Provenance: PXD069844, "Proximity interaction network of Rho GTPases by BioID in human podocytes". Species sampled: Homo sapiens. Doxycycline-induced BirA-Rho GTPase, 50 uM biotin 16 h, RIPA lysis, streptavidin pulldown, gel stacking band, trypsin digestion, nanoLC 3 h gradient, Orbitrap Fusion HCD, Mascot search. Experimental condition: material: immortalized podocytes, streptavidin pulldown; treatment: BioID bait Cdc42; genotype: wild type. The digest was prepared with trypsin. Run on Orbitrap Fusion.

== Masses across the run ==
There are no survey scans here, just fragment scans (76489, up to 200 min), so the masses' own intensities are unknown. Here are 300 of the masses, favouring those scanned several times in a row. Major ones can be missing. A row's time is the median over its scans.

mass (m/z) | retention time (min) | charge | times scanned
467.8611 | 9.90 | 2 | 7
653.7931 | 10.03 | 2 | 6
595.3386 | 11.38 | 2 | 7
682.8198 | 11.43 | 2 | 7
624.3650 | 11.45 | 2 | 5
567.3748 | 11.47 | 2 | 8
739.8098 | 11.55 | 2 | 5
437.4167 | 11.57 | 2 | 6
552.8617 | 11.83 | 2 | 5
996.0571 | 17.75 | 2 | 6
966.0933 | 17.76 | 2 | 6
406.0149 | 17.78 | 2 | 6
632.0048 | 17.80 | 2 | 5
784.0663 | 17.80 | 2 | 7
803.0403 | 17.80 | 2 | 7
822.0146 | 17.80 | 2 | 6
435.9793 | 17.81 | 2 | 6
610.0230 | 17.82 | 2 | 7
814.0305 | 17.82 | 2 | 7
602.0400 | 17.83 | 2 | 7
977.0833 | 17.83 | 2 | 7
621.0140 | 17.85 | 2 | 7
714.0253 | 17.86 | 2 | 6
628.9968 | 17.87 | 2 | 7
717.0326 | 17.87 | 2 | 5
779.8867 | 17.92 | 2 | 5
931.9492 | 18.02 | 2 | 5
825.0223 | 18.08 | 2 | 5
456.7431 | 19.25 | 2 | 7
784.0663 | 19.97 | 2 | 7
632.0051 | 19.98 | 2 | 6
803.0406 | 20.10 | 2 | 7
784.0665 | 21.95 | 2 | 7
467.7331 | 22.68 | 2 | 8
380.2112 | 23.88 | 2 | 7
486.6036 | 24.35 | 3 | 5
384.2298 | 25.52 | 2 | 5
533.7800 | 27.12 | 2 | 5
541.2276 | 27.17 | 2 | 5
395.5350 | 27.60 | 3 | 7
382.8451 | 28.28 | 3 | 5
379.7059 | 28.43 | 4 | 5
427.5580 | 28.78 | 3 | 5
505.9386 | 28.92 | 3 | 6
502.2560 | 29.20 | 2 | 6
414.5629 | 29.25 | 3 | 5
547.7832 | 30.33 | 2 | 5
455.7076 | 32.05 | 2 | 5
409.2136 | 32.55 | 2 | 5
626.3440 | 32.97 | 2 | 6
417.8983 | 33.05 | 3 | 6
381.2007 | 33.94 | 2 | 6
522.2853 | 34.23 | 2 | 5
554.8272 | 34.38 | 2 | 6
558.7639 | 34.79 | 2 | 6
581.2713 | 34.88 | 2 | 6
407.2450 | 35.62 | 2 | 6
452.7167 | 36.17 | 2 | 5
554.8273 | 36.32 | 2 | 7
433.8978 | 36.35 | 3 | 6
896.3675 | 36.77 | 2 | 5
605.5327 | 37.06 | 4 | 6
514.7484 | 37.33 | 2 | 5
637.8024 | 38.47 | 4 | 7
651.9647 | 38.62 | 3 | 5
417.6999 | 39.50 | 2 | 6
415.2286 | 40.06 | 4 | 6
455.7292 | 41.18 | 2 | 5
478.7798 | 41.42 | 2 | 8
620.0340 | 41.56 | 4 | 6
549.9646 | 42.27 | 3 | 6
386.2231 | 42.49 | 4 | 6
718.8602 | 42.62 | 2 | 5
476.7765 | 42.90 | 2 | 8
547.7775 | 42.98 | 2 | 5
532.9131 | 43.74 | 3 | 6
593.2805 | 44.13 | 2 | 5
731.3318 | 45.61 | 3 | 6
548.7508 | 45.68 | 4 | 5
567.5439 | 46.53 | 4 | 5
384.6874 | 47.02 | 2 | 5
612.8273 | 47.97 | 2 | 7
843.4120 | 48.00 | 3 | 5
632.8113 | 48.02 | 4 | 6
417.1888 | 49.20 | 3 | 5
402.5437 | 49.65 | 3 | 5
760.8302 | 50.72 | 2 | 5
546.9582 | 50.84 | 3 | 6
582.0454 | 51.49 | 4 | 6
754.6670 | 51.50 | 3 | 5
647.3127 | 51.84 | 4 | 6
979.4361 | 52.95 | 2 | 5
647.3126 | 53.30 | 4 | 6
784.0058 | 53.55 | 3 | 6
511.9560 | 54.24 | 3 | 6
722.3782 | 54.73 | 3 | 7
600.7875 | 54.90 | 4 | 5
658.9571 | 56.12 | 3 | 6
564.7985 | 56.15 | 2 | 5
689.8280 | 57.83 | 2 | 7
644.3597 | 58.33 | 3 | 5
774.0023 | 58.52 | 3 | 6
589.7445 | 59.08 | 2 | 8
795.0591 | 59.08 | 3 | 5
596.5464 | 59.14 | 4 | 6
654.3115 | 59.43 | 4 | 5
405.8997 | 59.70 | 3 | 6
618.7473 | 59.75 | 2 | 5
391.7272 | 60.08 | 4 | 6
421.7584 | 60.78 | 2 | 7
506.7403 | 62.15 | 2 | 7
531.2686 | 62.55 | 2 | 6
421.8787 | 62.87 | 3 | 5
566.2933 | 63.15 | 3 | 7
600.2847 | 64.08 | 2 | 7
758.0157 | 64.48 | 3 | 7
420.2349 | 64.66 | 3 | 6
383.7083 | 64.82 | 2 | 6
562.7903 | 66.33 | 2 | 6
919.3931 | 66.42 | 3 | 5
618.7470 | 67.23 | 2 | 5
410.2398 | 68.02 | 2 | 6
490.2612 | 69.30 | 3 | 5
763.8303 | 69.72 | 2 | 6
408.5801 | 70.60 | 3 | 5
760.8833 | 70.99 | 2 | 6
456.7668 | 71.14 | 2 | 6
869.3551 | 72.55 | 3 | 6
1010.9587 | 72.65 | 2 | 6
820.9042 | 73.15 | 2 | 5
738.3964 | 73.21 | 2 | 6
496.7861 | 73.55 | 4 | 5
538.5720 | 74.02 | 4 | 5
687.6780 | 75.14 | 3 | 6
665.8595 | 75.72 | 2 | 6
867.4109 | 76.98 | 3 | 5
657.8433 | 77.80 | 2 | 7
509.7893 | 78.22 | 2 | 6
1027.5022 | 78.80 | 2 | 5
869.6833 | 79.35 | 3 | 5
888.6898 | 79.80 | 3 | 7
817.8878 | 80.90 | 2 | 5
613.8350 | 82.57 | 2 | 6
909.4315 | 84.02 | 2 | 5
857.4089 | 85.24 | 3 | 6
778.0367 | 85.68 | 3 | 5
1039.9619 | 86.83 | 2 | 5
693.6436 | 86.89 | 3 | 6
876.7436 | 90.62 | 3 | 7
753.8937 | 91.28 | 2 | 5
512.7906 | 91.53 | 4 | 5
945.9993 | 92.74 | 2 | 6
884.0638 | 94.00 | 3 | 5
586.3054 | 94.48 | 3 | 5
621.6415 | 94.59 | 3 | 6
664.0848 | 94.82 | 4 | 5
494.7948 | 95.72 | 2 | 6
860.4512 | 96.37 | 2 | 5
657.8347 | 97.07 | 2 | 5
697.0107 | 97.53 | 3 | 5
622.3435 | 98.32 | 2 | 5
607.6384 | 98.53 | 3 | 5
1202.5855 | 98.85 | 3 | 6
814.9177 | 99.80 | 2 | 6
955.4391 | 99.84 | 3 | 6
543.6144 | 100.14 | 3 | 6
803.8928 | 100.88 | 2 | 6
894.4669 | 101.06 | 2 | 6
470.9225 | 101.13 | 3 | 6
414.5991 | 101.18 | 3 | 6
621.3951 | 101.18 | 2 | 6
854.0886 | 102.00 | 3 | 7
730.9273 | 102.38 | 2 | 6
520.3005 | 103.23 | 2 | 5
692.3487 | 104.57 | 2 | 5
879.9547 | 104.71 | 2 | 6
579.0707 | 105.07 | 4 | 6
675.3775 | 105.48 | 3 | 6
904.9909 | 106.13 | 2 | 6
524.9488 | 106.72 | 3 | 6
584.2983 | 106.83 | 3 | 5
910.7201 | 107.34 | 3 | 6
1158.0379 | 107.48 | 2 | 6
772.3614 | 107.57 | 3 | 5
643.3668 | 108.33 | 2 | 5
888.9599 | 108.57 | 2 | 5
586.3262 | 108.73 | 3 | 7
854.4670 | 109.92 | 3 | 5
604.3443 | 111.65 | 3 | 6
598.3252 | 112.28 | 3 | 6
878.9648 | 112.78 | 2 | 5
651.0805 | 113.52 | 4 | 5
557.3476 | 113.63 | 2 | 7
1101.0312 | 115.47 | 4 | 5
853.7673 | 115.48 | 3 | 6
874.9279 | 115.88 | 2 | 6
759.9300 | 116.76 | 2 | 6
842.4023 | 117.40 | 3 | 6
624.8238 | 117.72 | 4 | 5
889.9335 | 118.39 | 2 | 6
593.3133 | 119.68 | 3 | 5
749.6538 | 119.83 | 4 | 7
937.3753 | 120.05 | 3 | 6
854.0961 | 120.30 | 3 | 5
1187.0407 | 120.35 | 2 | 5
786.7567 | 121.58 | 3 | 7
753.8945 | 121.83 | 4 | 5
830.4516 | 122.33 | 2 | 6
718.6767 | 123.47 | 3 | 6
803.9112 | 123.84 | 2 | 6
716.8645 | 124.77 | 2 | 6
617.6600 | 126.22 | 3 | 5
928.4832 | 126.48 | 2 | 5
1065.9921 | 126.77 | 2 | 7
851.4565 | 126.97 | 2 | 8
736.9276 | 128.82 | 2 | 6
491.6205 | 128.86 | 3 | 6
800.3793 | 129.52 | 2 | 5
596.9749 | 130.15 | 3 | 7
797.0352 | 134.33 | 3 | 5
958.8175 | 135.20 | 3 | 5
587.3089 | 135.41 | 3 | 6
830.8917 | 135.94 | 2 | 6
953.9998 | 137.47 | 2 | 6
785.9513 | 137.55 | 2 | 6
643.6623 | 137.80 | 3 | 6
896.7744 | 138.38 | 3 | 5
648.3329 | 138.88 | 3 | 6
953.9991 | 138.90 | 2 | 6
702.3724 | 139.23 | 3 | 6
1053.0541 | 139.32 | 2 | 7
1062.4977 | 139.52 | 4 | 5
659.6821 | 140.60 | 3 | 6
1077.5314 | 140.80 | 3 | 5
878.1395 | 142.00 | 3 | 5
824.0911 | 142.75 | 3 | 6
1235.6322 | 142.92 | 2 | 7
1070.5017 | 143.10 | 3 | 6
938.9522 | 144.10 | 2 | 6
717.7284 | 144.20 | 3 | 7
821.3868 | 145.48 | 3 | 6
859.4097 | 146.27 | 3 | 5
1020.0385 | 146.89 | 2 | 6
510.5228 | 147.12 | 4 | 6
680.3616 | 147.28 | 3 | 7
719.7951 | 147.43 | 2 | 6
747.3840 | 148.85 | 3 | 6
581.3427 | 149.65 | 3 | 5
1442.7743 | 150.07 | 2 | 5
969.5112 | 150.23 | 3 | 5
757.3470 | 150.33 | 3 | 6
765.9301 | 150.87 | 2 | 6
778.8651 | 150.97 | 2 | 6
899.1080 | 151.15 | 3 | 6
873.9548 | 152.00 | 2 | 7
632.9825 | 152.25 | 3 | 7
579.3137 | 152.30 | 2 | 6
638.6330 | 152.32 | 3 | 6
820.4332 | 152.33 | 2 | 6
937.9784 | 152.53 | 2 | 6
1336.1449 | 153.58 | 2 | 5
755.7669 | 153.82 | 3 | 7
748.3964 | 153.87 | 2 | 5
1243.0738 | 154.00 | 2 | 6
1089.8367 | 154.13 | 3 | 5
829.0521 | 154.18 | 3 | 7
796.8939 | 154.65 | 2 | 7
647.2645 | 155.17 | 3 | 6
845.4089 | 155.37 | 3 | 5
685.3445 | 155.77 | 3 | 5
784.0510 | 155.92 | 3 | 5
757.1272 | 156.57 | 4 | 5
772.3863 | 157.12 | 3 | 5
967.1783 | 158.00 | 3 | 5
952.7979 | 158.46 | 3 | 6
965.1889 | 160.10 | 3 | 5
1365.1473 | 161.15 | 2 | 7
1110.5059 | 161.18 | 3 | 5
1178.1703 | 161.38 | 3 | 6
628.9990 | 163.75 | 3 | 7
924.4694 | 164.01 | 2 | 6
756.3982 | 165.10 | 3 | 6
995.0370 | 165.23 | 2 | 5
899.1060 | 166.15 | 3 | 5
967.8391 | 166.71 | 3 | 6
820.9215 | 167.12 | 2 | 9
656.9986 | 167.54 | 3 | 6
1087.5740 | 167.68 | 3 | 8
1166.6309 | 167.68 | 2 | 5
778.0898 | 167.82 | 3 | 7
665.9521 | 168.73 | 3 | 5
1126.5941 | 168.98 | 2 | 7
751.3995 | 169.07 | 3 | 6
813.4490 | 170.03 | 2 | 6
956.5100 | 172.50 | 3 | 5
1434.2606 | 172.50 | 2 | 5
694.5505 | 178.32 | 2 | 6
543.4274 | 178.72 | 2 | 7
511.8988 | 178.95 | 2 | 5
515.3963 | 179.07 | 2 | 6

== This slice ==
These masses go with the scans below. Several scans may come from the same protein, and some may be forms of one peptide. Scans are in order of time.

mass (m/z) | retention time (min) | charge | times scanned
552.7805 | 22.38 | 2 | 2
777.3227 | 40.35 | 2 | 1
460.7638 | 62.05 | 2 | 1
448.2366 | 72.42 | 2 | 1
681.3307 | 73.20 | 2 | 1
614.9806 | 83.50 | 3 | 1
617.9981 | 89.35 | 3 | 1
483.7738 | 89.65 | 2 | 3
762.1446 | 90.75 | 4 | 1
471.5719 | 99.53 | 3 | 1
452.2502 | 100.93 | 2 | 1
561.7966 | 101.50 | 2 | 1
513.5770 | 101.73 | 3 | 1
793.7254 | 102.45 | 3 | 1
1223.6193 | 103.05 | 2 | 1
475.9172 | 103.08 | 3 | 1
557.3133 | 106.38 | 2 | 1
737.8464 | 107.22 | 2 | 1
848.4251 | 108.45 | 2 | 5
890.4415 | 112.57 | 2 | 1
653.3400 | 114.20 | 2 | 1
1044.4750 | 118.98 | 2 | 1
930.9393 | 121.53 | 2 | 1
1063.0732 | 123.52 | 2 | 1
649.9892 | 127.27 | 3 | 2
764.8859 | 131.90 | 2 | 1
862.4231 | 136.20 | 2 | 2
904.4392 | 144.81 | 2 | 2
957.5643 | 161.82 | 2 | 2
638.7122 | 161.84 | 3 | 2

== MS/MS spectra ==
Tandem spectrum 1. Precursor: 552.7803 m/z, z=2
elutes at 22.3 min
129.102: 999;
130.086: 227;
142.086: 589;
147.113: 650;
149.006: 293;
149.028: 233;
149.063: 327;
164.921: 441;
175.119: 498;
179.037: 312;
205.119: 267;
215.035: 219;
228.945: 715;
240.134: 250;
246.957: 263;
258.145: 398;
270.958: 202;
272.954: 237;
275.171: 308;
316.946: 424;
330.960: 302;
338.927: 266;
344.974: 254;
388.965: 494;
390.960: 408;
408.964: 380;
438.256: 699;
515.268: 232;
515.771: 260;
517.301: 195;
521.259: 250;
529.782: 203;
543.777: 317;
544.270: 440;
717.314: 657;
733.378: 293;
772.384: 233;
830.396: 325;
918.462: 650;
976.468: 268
Best candidate: K(cm)GQSEEIQK 0.70
Annotation: {"y1-H2O": 129.10, "y1-NH3": 130.09, "y1": 147.11, "y2-NH3": 258.15, "y2": 275.17, "y4": 517.30, "precursor-H2O++": 543.78, "precursor-NH3++": 544.27, "b6": 717.31, "y6": 733.38, "b7": 830.40, "y8": 918.46}

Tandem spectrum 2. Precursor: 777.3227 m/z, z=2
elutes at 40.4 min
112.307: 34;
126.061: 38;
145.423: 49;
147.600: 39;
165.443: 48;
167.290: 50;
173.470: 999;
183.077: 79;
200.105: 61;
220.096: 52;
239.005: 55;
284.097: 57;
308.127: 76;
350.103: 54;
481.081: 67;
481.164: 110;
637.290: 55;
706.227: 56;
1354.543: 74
Best candidate: AQGTDNSDQSEIC(cm)K 0.60
Annotation: {"b2-NH3": 183.08, "b2": 200.11, "y2": 308.13, "y5": 637.29, "y12": 1354.54}

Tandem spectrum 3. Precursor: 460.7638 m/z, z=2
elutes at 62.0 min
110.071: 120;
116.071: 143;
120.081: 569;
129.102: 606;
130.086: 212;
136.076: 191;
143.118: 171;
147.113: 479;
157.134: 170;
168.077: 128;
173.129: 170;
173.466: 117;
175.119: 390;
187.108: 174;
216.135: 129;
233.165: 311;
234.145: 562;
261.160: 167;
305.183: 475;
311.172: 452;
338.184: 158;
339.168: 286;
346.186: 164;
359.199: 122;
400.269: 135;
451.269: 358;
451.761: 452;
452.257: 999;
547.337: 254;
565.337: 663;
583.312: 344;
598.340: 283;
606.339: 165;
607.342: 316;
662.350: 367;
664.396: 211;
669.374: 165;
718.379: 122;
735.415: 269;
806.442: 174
Best candidate: QGAVLFASK 0.99
Annotation: {"Imm-F": 120.08, "y1-H2O": 129.10, "y1-NH3": 130.09, "y1": 147.11, "b2-H2O": 168.08, "y2-H2O": 216.14, "LF-CO internal": 233.17, "y2": 234.15, "LF internal": 261.16, "y3": 305.18, "b4-H2O": 338.18, "b4-NH3": 339.17, "b5-H2O": 451.27, "precursor-H2O++": 451.76, "y4": 452.26, "y5": 565.34, "b6-H2O": 598.34, "b7-H2O": 669.37}

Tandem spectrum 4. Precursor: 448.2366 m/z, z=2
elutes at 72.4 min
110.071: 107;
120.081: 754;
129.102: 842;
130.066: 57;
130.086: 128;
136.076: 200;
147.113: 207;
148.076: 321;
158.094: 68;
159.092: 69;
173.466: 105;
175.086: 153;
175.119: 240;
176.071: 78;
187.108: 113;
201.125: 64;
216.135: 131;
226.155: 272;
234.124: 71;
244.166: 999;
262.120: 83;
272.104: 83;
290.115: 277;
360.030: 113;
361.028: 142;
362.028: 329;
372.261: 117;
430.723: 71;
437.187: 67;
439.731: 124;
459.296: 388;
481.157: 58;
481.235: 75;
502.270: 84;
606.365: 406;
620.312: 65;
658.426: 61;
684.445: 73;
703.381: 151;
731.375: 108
Best candidate: (fo)-FNFSKPK 0.85
Annotation: {"Imm-F": 120.08, "y1-H2O": 129.10, "y1-NH3": 130.09, "y1": 147.11, "a1": 148.08, "b1": 176.07, "SK internal": 216.14, "y2-H2O": 226.16, "y2": 244.17, "a2": 262.12, "b2-H2O": 272.10, "b2": 290.12, "y3": 372.26, "b3": 437.19, "precursor-NH3++": 439.73, "y4": 459.30, "y5": 606.37, "y6-NH3": 703.38}

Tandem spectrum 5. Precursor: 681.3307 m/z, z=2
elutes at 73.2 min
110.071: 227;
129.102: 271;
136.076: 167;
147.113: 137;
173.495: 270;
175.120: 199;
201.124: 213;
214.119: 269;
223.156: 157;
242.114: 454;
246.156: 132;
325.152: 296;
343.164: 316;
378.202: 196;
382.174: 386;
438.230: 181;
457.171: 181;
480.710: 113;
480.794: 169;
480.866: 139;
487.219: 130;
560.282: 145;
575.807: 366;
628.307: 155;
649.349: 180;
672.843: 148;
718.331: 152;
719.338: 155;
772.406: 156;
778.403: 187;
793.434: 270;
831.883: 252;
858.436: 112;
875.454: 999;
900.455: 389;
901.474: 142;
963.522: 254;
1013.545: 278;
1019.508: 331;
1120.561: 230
Best candidate: (fo)-GGVTGSPEASISGSK 0.90
Annotation: {"y1-H2O": 129.10, "y1": 147.11, "VT internal": 201.12, "a3": 214.12, "b3": 242.11, "b4-H2O": 325.15, "b4": 343.16, "y4": 378.20, "b5-H2O": 382.17, "y9++": 438.23, "b6": 487.22, "y7": 649.35, "y8": 778.40, "y9-NH3": 858.44, "y9": 875.45, "y11": 1019.51, "y12": 1120.56}

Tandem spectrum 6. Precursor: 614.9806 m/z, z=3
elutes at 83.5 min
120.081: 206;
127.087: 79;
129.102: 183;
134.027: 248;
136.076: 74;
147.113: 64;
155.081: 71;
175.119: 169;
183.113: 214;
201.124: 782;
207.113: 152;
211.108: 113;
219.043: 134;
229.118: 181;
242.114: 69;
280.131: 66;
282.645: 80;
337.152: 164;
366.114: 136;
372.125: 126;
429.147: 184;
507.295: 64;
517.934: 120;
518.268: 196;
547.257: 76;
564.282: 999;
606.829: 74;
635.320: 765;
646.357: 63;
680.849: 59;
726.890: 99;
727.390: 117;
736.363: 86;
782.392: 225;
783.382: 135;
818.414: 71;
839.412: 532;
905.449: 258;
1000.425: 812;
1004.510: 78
Best candidate: GPSLQGDLAVSGDIKC(cm)PK 0.90
Annotation: {"a2": 127.09, "y1-H2O": 129.10, "y1": 147.11, "b2": 155.08, "b3": 242.11, "y5": 646.36, "y13++": 680.85, "y14-NH3++": 736.36, "y7": 818.41, "b9": 839.41, "y8": 905.45, "y9": 1004.51}

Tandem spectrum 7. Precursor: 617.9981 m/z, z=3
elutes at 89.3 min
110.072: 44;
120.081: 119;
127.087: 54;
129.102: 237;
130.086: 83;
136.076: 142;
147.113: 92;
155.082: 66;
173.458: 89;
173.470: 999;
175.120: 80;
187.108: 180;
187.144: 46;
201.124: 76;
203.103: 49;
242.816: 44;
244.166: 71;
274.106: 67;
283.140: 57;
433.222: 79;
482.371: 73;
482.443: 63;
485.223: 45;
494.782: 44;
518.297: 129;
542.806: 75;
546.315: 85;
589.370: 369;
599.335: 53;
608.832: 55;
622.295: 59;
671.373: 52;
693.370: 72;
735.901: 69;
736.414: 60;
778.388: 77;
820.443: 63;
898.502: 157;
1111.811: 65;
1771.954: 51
Best candidate: GPQVSGELK(cm)GPGVDVNLK 0.40
Annotation: {"a2": 127.09, "y1-H2O": 129.10, "y1-NH3": 130.09, "y1": 147.11, "b2": 155.08, "b3": 283.14, "y10++": 542.81, "y14++": 735.90, "y9": 898.50}

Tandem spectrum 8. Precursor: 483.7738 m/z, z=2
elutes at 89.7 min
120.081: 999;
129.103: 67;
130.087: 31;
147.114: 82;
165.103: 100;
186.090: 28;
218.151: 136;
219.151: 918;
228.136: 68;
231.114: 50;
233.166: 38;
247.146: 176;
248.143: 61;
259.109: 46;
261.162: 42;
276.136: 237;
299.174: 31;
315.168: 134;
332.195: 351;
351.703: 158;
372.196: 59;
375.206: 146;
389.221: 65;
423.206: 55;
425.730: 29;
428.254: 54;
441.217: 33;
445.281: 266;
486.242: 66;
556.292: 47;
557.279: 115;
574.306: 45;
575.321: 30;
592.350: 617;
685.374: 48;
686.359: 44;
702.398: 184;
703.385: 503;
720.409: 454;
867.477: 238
Best candidate: VFQFLNAK 0.99
Annotation: {"Imm-F": 120.08, "y1-H2O": 129.10, "y1-NH3": 130.09, "y1": 147.11, "NA internal": 186.09, "y2": 218.15, "a2": 219.15, "LN internal": 228.14, "FL-CO internal": 233.17, "b2": 247.15, "FQ-CO internal": 248.14, "FL internal": 261.16, "FQ internal": 276.14, "LNA internal": 299.17, "y3-NH3": 315.17, "y3": 332.20, "b3": 375.21, "QFL internal": 389.22, "FQF internal": 423.21, "y7-NH3++": 425.73, "y4-NH3": 428.25, "y4": 445.28, "y5-NH3": 575.32, "y5": 592.35, "y6-NH3": 703.39, "y6": 720.41, "y7": 867.48}

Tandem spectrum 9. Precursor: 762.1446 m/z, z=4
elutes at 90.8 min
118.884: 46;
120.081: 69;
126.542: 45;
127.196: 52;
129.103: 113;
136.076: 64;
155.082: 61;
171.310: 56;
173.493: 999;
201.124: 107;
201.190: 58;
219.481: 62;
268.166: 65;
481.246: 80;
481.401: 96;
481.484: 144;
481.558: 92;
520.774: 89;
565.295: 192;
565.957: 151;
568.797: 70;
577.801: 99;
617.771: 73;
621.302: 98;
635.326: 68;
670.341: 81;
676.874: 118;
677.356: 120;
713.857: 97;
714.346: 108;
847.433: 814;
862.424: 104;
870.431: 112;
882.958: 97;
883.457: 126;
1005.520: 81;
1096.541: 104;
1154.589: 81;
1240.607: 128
Best candidate: VEGGVK(cm)GGQIGLQAPGLSVSGPQGHLESGSGK 0.35
Annotation: {"y1-H2O": 129.10, "PG internal": 155.08, "a2": 201.12, "b11++": 520.77, "y18+++": 565.30, "b12-NH3++": 568.80, "y14++": 670.34, "b14++": 676.87, "y7": 677.36, "y15++": 713.86, "y18++": 847.43, "b9": 870.43, "y19++": 882.96, "y19++ iso1": 883.46, "y11": 1096.54, "y13": 1240.61}

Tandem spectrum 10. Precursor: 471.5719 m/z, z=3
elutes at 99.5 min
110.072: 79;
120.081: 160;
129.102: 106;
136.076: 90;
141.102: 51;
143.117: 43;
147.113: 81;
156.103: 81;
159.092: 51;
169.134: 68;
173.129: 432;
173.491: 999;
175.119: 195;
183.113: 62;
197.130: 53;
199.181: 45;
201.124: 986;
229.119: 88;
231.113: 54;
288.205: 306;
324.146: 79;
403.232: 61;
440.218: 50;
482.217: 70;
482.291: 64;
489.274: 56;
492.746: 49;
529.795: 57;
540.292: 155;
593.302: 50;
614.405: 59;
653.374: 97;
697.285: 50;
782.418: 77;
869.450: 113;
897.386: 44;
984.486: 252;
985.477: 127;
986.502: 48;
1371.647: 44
Best candidate: DISLDSELHDLR 0.99
Annotation: {"Imm-H": 110.07, "y1": 175.12, "a2": 201.12, "b2": 229.12, "y2": 288.21, "y3": 403.23, "y8++": 492.75, "y4": 540.29, "y5": 653.37, "y6": 782.42, "y7": 869.45, "y8": 984.49}

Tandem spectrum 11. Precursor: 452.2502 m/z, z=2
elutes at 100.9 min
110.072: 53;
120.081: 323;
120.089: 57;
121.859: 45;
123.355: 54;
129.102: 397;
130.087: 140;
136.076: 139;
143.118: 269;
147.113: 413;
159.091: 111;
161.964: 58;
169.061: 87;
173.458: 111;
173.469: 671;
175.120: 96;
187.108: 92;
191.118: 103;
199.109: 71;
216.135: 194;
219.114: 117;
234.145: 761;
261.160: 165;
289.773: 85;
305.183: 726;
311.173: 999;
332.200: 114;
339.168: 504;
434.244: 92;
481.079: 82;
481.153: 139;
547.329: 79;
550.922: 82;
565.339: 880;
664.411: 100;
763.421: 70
Against scan 3, this peptide measures about 17.03 Da lighter. The peaks in common include scan 3's y1, y2, y3 and y5.
Best candidate: (pyro)-QGAVLFASK 0.99
Annotation: {"Imm-F": 120.08, "y1-H2O": 129.10, "y1-NH3": 130.09, "y1": 147.11, "b2": 169.06, "FA-CO internal": 191.12, "y2-H2O": 216.14, "FA internal": 219.11, "y2": 234.15, "LF internal": 261.16, "y3": 305.18, "a4": 311.17, "LFA internal": 332.20, "b4": 339.17, "b5-H2O": 434.24, "y5-H2O": 547.33, "y5": 565.34, "y6": 664.41}

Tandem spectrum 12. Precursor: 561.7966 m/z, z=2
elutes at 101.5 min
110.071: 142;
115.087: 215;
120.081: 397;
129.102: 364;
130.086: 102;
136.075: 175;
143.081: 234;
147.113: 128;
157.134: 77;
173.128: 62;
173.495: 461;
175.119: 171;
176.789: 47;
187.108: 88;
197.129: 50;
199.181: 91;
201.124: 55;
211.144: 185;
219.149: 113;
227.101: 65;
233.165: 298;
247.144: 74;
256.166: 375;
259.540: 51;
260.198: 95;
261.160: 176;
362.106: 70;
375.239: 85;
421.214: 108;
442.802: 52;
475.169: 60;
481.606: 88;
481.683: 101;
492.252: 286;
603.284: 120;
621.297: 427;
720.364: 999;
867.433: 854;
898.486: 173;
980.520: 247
Best candidate: AALFVEAC(cm)LK 0.99
Annotation: {"a2": 115.09, "Imm-F": 120.08, "y1-H2O": 129.10, "y1-NH3": 130.09, "b2": 143.08, "y1": 147.11, "FV-CO internal": 219.15, "LF-CO internal": 233.17, "FV internal": 247.14, "b3": 256.17, "y2": 260.20, "LF internal": 261.16, "EAC(cm) internal": 362.11, "y3": 421.21, "y4": 492.25, "y5-H2O": 603.28, "y5": 621.30, "y6": 720.36, "y7": 867.43, "y8": 980.52}

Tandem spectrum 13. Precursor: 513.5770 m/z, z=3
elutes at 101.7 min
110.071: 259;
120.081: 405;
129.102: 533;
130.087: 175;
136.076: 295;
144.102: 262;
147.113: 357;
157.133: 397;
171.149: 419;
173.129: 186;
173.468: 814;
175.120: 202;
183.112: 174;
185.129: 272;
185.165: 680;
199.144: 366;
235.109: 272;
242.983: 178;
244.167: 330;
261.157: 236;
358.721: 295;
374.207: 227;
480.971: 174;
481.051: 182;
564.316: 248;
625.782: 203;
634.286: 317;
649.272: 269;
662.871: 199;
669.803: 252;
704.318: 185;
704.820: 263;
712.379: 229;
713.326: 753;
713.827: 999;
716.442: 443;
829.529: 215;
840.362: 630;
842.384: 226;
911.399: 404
Best candidate: ISAPNVDFNLEGPK with a calcium ion in place of two protons (+37.947 Da) (unlocalised) 0.40
Annotation: {"Imm-F": 120.08, "y1-H2O": 129.10, "y1-NH3": 130.09, "y1": 147.11, "a2": 173.13, "b2-H2O": 183.11, "y2": 244.17, "b6-H2O": 564.32, "y11-NH3++": 625.78, "y11++": 634.29, "y12++": 669.80, "y13-H2O++": 704.32, "y13-NH3++": 704.82, "y13++": 713.33, "y13++ iso1": 713.83, "y7": 842.38}

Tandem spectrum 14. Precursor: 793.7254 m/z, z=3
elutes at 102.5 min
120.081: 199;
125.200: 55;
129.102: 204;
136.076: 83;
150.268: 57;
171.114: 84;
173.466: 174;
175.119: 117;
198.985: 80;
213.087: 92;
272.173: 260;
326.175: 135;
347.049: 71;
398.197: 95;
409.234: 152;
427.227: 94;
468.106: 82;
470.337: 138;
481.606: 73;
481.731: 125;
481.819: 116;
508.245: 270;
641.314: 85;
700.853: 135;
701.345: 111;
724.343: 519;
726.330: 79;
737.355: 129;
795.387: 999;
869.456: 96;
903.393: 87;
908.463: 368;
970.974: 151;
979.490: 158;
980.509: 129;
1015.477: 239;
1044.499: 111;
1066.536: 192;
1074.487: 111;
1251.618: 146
Best candidate: LPDLSLDNM(ox)IGQSAIAGEEHPR 0.99
Annotation: {"IG internal": 171.11, "y1": 175.12, "PD internal": 213.09, "y2": 272.17, "b3": 326.18, "y7++": 398.20, "y3": 409.23, "y9-NH3++": 481.73, "y6": 724.34, "y7": 795.39, "y8": 908.46, "y18++": 970.97, "y9": 979.49, "b9": 1015.48, "y10": 1066.54, "y12": 1251.62}

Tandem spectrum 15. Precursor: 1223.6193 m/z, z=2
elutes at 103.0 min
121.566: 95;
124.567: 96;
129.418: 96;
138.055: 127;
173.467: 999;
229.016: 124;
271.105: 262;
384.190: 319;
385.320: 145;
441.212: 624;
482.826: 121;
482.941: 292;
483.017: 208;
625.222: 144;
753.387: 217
Best candidate: (fo)-GGQIGLQAPGLSVSGPQGHLESGSGK 0.40
Annotation: {"b3": 271.11, "b4": 384.19, "b5": 441.21, "b8": 753.39}

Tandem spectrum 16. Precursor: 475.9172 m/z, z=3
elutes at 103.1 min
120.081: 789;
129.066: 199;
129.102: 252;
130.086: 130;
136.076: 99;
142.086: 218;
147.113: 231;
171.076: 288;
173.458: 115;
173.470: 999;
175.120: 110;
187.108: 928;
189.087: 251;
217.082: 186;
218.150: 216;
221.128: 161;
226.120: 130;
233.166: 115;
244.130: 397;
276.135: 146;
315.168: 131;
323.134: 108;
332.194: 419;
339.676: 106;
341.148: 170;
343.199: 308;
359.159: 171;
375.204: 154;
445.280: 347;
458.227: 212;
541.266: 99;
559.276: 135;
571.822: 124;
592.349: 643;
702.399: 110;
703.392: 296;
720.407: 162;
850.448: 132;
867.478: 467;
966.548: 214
Relative to scan 8, this peptide measures about 459.20 Da heavier. Shared peaks include that scan's y1, y2, y3, y4, y5, y6 and y7.
Best candidate: TDGK(cm)VFQFLNAK 0.75
Annotation: {"Imm-F": 120.08, "y1-H2O": 129.10, "y1-NH3": 130.09, "y1": 147.11, "a2": 189.09, "b2": 217.08, "y2": 218.15, "GK(cm) internal": 244.13, "FQ internal": 276.14, "y3-NH3": 315.17, "y3": 332.19, "GK(cm)V internal": 343.20, "DGK(cm) internal": 359.16, "VFQ internal": 375.20, "y4": 445.28, "DGK(cm)V internal": 458.23, "b5-H2O": 541.27, "b5": 559.28, "y5": 592.35, "y6": 720.41, "y7-NH3": 850.45, "y7": 867.48, "y8": 966.55}

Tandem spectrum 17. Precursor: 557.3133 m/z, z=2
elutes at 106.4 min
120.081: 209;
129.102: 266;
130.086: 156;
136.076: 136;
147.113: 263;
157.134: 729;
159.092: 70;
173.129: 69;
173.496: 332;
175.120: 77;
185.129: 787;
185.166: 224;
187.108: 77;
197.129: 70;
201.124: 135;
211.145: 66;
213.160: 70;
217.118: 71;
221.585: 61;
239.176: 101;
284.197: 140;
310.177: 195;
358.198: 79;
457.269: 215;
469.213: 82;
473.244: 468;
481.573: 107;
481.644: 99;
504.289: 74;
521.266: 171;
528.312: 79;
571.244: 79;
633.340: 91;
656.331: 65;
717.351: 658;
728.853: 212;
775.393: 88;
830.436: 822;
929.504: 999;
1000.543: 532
Best candidate: no confident match

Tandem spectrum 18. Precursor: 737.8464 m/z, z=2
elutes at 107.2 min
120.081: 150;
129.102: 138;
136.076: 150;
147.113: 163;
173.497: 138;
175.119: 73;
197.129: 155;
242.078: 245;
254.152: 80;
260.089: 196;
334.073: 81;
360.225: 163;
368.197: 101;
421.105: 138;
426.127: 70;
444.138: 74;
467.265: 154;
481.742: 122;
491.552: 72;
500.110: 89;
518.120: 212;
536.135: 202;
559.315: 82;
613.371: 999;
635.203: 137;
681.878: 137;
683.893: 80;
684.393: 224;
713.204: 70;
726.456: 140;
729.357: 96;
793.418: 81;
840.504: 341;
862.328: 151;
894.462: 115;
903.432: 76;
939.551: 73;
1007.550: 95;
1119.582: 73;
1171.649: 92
Best candidate: (fo)-SSGC(cm)DVNLPGVNVK 0.85
Annotation: {"y1-H2O": 129.10, "y1": 147.11, "b3-H2O": 242.08, "PGV internal": 254.15, "b3": 260.09, "GC(cm)D internal": 334.07, "y3": 360.23, "PGVN internal": 368.20, "b4": 421.11, "PGVNV internal": 467.27, "b5-H2O": 518.12, "b5": 536.14, "y6": 613.37, "b6": 635.20, "y7": 726.46, "y8": 840.50, "b8": 862.33, "y9": 939.55}

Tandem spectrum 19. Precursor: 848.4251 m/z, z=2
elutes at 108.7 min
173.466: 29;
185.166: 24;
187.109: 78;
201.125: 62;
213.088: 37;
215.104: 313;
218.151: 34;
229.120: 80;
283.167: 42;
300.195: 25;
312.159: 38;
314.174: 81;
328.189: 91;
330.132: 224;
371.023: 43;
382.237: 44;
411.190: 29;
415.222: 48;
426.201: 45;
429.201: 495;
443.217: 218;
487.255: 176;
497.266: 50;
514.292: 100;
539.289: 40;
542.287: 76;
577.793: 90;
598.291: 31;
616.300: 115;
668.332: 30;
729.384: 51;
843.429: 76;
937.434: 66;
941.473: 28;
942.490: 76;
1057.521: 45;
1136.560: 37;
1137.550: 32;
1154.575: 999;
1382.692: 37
Best candidate: VDVDIPDVNIEGPDAK 0.95
Annotation: {"a2": 187.11, "y2-NH3": 201.13, "PD internal": 213.09, "b2": 215.10, "y2": 218.15, "DI internal": 229.12, "PDV internal": 312.16, "b3": 314.17, "VDI internal": 328.19, "DVD internal": 330.13, "b4-H2O": 411.19, "PDVN internal": 426.20, "b4": 429.20, "DVDI internal": 443.22, "y5": 487.26, "a5": 514.29, "PDVNI internal": 539.29, "b5": 542.29, "y11++": 577.79, "y6-H2O": 598.29, "y6": 616.30, "PDVNIE internal": 668.33, "y7": 729.38, "y8": 843.43, "y9": 942.49, "y10": 1057.52, "y11-H2O": 1136.56, "y11-NH3": 1137.55, "y11": 1154.58, "y13": 1382.69}

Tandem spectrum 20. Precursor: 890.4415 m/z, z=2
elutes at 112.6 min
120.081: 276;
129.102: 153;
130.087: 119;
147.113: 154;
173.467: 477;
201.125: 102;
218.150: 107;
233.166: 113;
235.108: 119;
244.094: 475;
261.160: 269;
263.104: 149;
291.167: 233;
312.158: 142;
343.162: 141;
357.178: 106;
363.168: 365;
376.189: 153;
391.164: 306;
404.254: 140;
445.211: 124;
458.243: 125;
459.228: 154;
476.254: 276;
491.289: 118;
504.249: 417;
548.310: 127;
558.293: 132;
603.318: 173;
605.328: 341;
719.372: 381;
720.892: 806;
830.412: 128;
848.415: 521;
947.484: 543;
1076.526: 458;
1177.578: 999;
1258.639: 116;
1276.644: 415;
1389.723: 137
Best candidate: GADFLVTEVENGGSLGSK 0.99
Annotation: {"Imm-F": 120.08, "y1-H2O": 129.10, "y1-NH3": 130.09, "y1": 147.11, "VT internal": 201.13, "FL-CO internal": 233.17, "DF-CO internal": 235.11, "b3": 244.09, "FL internal": 261.16, "DF internal": 263.10, "y3": 291.17, "VEN internal": 343.16, "a4": 363.17, "DFL internal": 376.19, "b4": 391.16, "y4": 404.25, "a5": 476.25, "y5": 491.29, "b5": 504.25, "y6": 548.31, "b6": 603.32, "y7": 605.33, "y8": 719.37, "y9-H2O": 830.41, "y9": 848.42, "y10": 947.48, "y11": 1076.53, "y12": 1177.58, "y13-H2O": 1258.64, "y13": 1276.64, "y14": 1389.72}

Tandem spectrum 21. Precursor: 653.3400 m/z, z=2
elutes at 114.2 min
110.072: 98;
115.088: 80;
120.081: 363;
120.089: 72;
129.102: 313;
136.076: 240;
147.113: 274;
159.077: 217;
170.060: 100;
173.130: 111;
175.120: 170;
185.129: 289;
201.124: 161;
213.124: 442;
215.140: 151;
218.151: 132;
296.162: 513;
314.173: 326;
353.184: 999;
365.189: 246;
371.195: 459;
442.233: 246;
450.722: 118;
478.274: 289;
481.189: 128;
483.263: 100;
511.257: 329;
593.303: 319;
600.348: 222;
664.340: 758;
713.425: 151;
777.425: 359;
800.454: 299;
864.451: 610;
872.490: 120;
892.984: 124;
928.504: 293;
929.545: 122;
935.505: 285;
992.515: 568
Best candidate: (fo)-AITGASLADIM(ox)AK 0.90
Annotation: {"y1-H2O": 129.10, "y1": 147.11, "TG internal": 159.08, "a2": 185.13, "y2-NH3": 201.12, "b2": 213.12, "IT internal": 215.14, "y2": 218.15, "b3-H2O": 296.16, "b3": 314.17, "b4-H2O": 353.18, "y3": 365.19, "b4": 371.20, "b5": 442.23, "y4": 478.27, "b6-H2O": 511.26, "y5": 593.30, "y6": 664.34, "y7-CH4SO": 713.43, "y7": 777.43, "y8-CH4SO": 800.45, "y8": 864.45, "y9": 935.51, "y10": 992.52}

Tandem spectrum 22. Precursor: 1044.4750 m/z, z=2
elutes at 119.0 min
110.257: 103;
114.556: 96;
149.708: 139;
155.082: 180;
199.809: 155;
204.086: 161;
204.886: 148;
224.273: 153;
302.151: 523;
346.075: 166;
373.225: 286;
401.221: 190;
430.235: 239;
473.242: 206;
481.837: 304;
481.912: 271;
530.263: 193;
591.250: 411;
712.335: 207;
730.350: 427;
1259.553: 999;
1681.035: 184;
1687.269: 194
Best candidate: GPFVEAEVPDVDLEC(cm)PDAK 0.90
Annotation: {"b2": 155.08, "b3": 302.15, "a4": 373.23, "b4": 401.22, "y4": 430.24, "PFVE internal": 473.24, "b5": 530.26, "y5": 591.25, "b7-H2O": 712.34, "b7": 730.35, "y11": 1259.55}

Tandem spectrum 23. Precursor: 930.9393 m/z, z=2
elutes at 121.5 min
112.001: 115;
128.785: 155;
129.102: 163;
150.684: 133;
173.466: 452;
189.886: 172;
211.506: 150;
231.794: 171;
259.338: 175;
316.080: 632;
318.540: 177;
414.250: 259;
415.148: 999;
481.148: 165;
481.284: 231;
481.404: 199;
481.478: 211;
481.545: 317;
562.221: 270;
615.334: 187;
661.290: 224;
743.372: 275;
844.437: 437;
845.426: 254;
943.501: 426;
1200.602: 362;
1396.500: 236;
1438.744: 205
Best candidate: (fo)-DDGVFVQEVTQNSPAAR 0.90
Annotation: {"b3": 316.08, "y4": 414.25, "b4": 415.15, "b5": 562.22, "y6": 615.33, "b6": 661.29, "y7": 743.37, "y8": 844.44, "y9": 943.50, "y11": 1200.60}

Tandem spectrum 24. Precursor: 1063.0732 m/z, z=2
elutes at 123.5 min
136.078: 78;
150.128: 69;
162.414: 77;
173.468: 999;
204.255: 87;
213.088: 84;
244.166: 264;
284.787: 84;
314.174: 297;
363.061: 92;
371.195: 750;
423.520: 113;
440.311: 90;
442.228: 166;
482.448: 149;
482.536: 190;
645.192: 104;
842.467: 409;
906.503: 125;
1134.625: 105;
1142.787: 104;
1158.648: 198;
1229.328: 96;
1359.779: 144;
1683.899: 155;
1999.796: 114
Best candidate: (fo)-VSVGAPDLSLEASEGSIKLPK 0.40
Annotation: {"PD internal": 213.09, "y2": 244.17, "b3": 314.17, "b4": 371.20, "b5": 442.23, "y16++": 842.47, "y18++": 906.50, "y11": 1158.65, "y16": 1683.90}

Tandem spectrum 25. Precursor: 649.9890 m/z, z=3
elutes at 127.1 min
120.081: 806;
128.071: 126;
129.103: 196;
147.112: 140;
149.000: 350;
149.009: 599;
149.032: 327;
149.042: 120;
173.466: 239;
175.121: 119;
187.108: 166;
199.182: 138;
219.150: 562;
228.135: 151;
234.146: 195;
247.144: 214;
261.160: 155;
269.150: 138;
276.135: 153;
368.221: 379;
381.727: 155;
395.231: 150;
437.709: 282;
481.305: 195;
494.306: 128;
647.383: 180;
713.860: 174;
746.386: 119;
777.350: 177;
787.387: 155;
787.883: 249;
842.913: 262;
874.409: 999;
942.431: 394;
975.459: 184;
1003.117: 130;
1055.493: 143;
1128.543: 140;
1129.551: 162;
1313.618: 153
Relative to scan 8, the neutral mass is about 981.41 Da heavier. Shared peaks include scan 8's b2 and y1. Shifted by that mass: scan 8's y3 to 1313.62 (y11 here).
Best candidate: VFQFLNAK(cm)C(cm)ESAFLSK 0.75
Annotation: {"Imm-F": 120.08, "y1-H2O": 129.10, "y1": 147.11, "a2": 219.15, "y2": 234.15, "b2": 247.14, "y4": 494.31, "y12++": 713.86, "y13++": 787.39, "y13++ iso1": 787.88, "y14-NH3++": 842.91, "y8": 942.43, "y9": 1128.54, "y9 iso1": 1129.55, "y11": 1313.62}

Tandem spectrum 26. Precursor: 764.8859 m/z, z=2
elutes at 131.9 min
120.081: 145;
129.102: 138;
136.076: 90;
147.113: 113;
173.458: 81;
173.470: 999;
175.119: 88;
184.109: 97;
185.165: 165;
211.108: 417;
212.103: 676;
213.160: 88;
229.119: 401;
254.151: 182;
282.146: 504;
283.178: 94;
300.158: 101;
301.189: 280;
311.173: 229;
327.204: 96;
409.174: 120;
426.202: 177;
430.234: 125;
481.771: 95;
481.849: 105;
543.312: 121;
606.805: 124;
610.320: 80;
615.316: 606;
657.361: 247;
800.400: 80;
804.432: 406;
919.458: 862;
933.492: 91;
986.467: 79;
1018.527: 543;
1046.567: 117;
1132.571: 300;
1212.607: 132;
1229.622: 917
Best candidate: (fo)-ISAPNVDFNLEGPK 0.70; else IS(fo)APNVDFNLEGPK 0.15
The site of the modification is ambiguous.
Annotation (first sequence): {"Imm-F": 120.08, "y1-H2O": 129.10, "y1": 147.11, "PN-CO internal": 184.11, "b2-H2O": 211.11, "PN internal": 212.10, "b2": 229.12, "b3-H2O": 282.15, "y3-H2O": 283.18, "b3": 300.16, "y3": 301.19, "PNV internal": 311.17, "PNVD internal": 426.20, "y4": 430.23, "y5": 543.31, "y11-NH3++": 606.81, "b6": 610.32, "y11++": 615.32, "y6": 657.36, "y7": 804.43, "y8": 919.46, "b9": 986.47, "y9": 1018.53, "y10": 1132.57, "y11-NH3": 1212.61, "y11": 1229.62}

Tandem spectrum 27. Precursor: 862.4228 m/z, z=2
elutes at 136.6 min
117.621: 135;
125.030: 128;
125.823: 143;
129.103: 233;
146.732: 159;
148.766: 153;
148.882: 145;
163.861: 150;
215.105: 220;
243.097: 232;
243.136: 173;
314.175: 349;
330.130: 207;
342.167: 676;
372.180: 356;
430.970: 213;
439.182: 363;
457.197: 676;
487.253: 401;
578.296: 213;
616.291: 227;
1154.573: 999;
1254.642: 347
Best candidate: (fo)-VDVDIPDVNIEGPDAK 0.40
Annotation: {"y1-H2O": 129.10, "a2": 215.11, "b2": 243.10, "IE internal": 243.14, "a3": 314.18, "DVD internal": 330.13, "b3": 342.17, "b4-H2O": 439.18, "b4": 457.20, "y5": 487.25, "y6": 616.29, "y11": 1154.57}

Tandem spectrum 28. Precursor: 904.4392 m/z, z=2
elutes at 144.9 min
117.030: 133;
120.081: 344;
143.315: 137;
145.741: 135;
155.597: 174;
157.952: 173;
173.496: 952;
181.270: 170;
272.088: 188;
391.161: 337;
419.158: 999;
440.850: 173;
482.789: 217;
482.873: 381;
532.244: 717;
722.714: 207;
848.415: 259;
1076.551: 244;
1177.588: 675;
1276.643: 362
Best candidate: (fo)-GADFLVTEVENGGSLGSK 0.40
Annotation: {"Imm-F": 120.08, "b3": 272.09, "a4": 391.16, "b4": 419.16, "b5": 532.24, "y9": 848.42, "y13": 1276.64}

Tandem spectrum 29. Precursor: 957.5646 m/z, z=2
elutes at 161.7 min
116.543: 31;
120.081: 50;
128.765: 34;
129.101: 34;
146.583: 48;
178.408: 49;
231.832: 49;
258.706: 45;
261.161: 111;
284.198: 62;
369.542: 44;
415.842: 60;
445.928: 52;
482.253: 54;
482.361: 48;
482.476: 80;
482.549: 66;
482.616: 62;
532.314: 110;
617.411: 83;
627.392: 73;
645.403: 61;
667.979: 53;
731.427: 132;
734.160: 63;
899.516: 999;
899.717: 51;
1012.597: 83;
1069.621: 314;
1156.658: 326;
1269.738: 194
Best candidate: FLLTGLLSGLPAPQFAIR 0.90
Annotation: {"Imm-F": 120.08, "b2": 261.16, "GLL internal": 284.20, "b5": 532.31, "b6-H2O": 627.39, "b6": 645.40, "y6": 731.43, "y8": 899.52, "y9": 1012.60, "y10": 1069.62, "y11": 1156.66, "y12": 1269.74}

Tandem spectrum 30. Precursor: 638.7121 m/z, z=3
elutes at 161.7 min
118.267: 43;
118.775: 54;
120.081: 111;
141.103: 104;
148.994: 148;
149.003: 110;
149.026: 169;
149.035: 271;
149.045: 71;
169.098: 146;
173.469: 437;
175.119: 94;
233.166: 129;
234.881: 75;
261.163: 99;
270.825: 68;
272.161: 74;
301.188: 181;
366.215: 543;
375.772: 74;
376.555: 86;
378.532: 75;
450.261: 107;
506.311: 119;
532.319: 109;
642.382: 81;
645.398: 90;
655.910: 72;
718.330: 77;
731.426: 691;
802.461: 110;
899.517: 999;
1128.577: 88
The same neutral mass as scan 29, in a different charge state and at about the same time. The peaks in common include scan 29's b2, b5, b6, y6 and y8.
Best candidate: FLLTGLLSGLPAPQFAIR 0.90
Annotation: {"Imm-F": 120.08, "PA-CO internal": 141.10, "PA internal": 169.10, "y1": 175.12, "a2": 233.17, "b2": 261.16, "LTG internal": 272.16, "y6++": 366.22, "y8++": 450.26, "y4": 506.31, "b5": 532.32, "b6": 645.40, "y6": 731.43, "y7": 802.46, "y8": 899.52}

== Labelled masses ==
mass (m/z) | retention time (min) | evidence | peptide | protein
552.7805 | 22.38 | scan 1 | K(cm)GQSEEIQK (uncertain) | RPL24, if the peptide is right
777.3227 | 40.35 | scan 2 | AQGTDNSDQSEIC(cm)K (uncertain) | TRIP11, if the peptide is right
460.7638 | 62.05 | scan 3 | QGAVLFASK | WDR11
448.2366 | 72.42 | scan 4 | (fo)-FNFSKPK | AHNAK
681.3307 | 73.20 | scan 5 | (fo)-GGVTGSPEASISGSK | AHNAK
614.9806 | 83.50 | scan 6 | GPSLQGDLAVSGDIKC(cm)PK | AHNAK
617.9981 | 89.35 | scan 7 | GPQVSGELK(cm)GPGVDVNLK (only a guess) | AHNAK, if the peptide is right
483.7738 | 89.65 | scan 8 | VFQFLNAK | RPL24
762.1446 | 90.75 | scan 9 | VEGGVK(cm)GGQIGLQAPGLSVSGPQGHLESGSGK (only a guess) | AHNAK, if the peptide is right
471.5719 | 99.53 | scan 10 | DISLDSELHDLR | TRIP11
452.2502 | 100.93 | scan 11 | (pyro)-QGAVLFASK | WDR11
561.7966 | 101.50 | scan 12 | AALFVEAC(cm)LK | WDR11
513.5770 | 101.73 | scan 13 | ISAPNVDFNLEGPK, carrying a calcium ion in place of two protons (+37.947 Da) at an undetermined site (only a guess) | AHNAK, if the peptide is right
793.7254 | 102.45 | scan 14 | LPDLSLDNM(ox)IGQSAIAGEEHPR | WDR11
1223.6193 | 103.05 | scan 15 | (fo)-GGQIGLQAPGLSVSGPQGHLESGSGK (only a guess) | AHNAK, if the peptide is right
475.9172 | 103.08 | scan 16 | TDGK(cm)VFQFLNAK (uncertain) | RPL24, if the peptide is right
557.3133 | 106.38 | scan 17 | no label | -
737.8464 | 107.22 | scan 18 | (fo)-SSGC(cm)DVNLPGVNVK | AHNAK
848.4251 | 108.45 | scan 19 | VDVDIPDVNIEGPDAK | AHNAK
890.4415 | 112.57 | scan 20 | GADFLVTEVENGGSLGSK | PKM
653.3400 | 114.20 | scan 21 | (fo)-AITGASLADIM(ox)AK | RPL24
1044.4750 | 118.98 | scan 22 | GPFVEAEVPDVDLEC(cm)PDAK | AHNAK
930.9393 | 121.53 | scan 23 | (fo)-DDGVFVQEVTQNSPAAR | AHNAK
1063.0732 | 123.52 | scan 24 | (fo)-VSVGAPDLSLEASEGSIKLPK (only a guess) | AHNAK, if the peptide is right
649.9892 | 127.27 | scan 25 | VFQFLNAK(cm)C(cm)ESAFLSK (uncertain) | RPL24, if the peptide is right
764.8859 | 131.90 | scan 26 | (fo)-ISAPNVDFNLEGPK (site uncertain) | AHNAK
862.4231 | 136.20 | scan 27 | (fo)-VDVDIPDVNIEGPDAK (only a guess) | AHNAK, if the peptide is right
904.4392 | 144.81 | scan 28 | (fo)-GADFLVTEVENGGSLGSK (only a guess) | PKM, if the peptide is right
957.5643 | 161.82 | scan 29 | FLLTGLLSGLPAPQFAIR | WDR11
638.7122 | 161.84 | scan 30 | FLLTGLLSGLPAPQFAIR | WDR11

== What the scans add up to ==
- Scans 3, 11, 12, 14, 29 and 30: 4 peptides of WD repeat-containing protein 11 (WDR11, Q9BZH6). These scans cover residues 422-443, 454-471, 1153-1162 and 1194-1202 of its 1224 residues.
- Scans 4, 5, 6, 18, 19, 22, 23 and 26: 8 peptides of Neuroblast differentiation-associated protein AHNAK (AHNAK, Q09666). These scans cover residues 29-45, 1819-1837, 4816-4831, 5367-5384, 5447-5460, 5499-5512, 5717-5723 and 5726-5740 of its 5890 residues. Scans 7, 9, 13, 15, 24 and 27 may belong here too.
- Scans 8 and 21: 2 peptides of Large ribosomal subunit protein eL24 (RPL24, P83731). These scans cover residues 28-35 and 81-93 of its 157 residues. Scans 1, 16 and 25 may belong here too.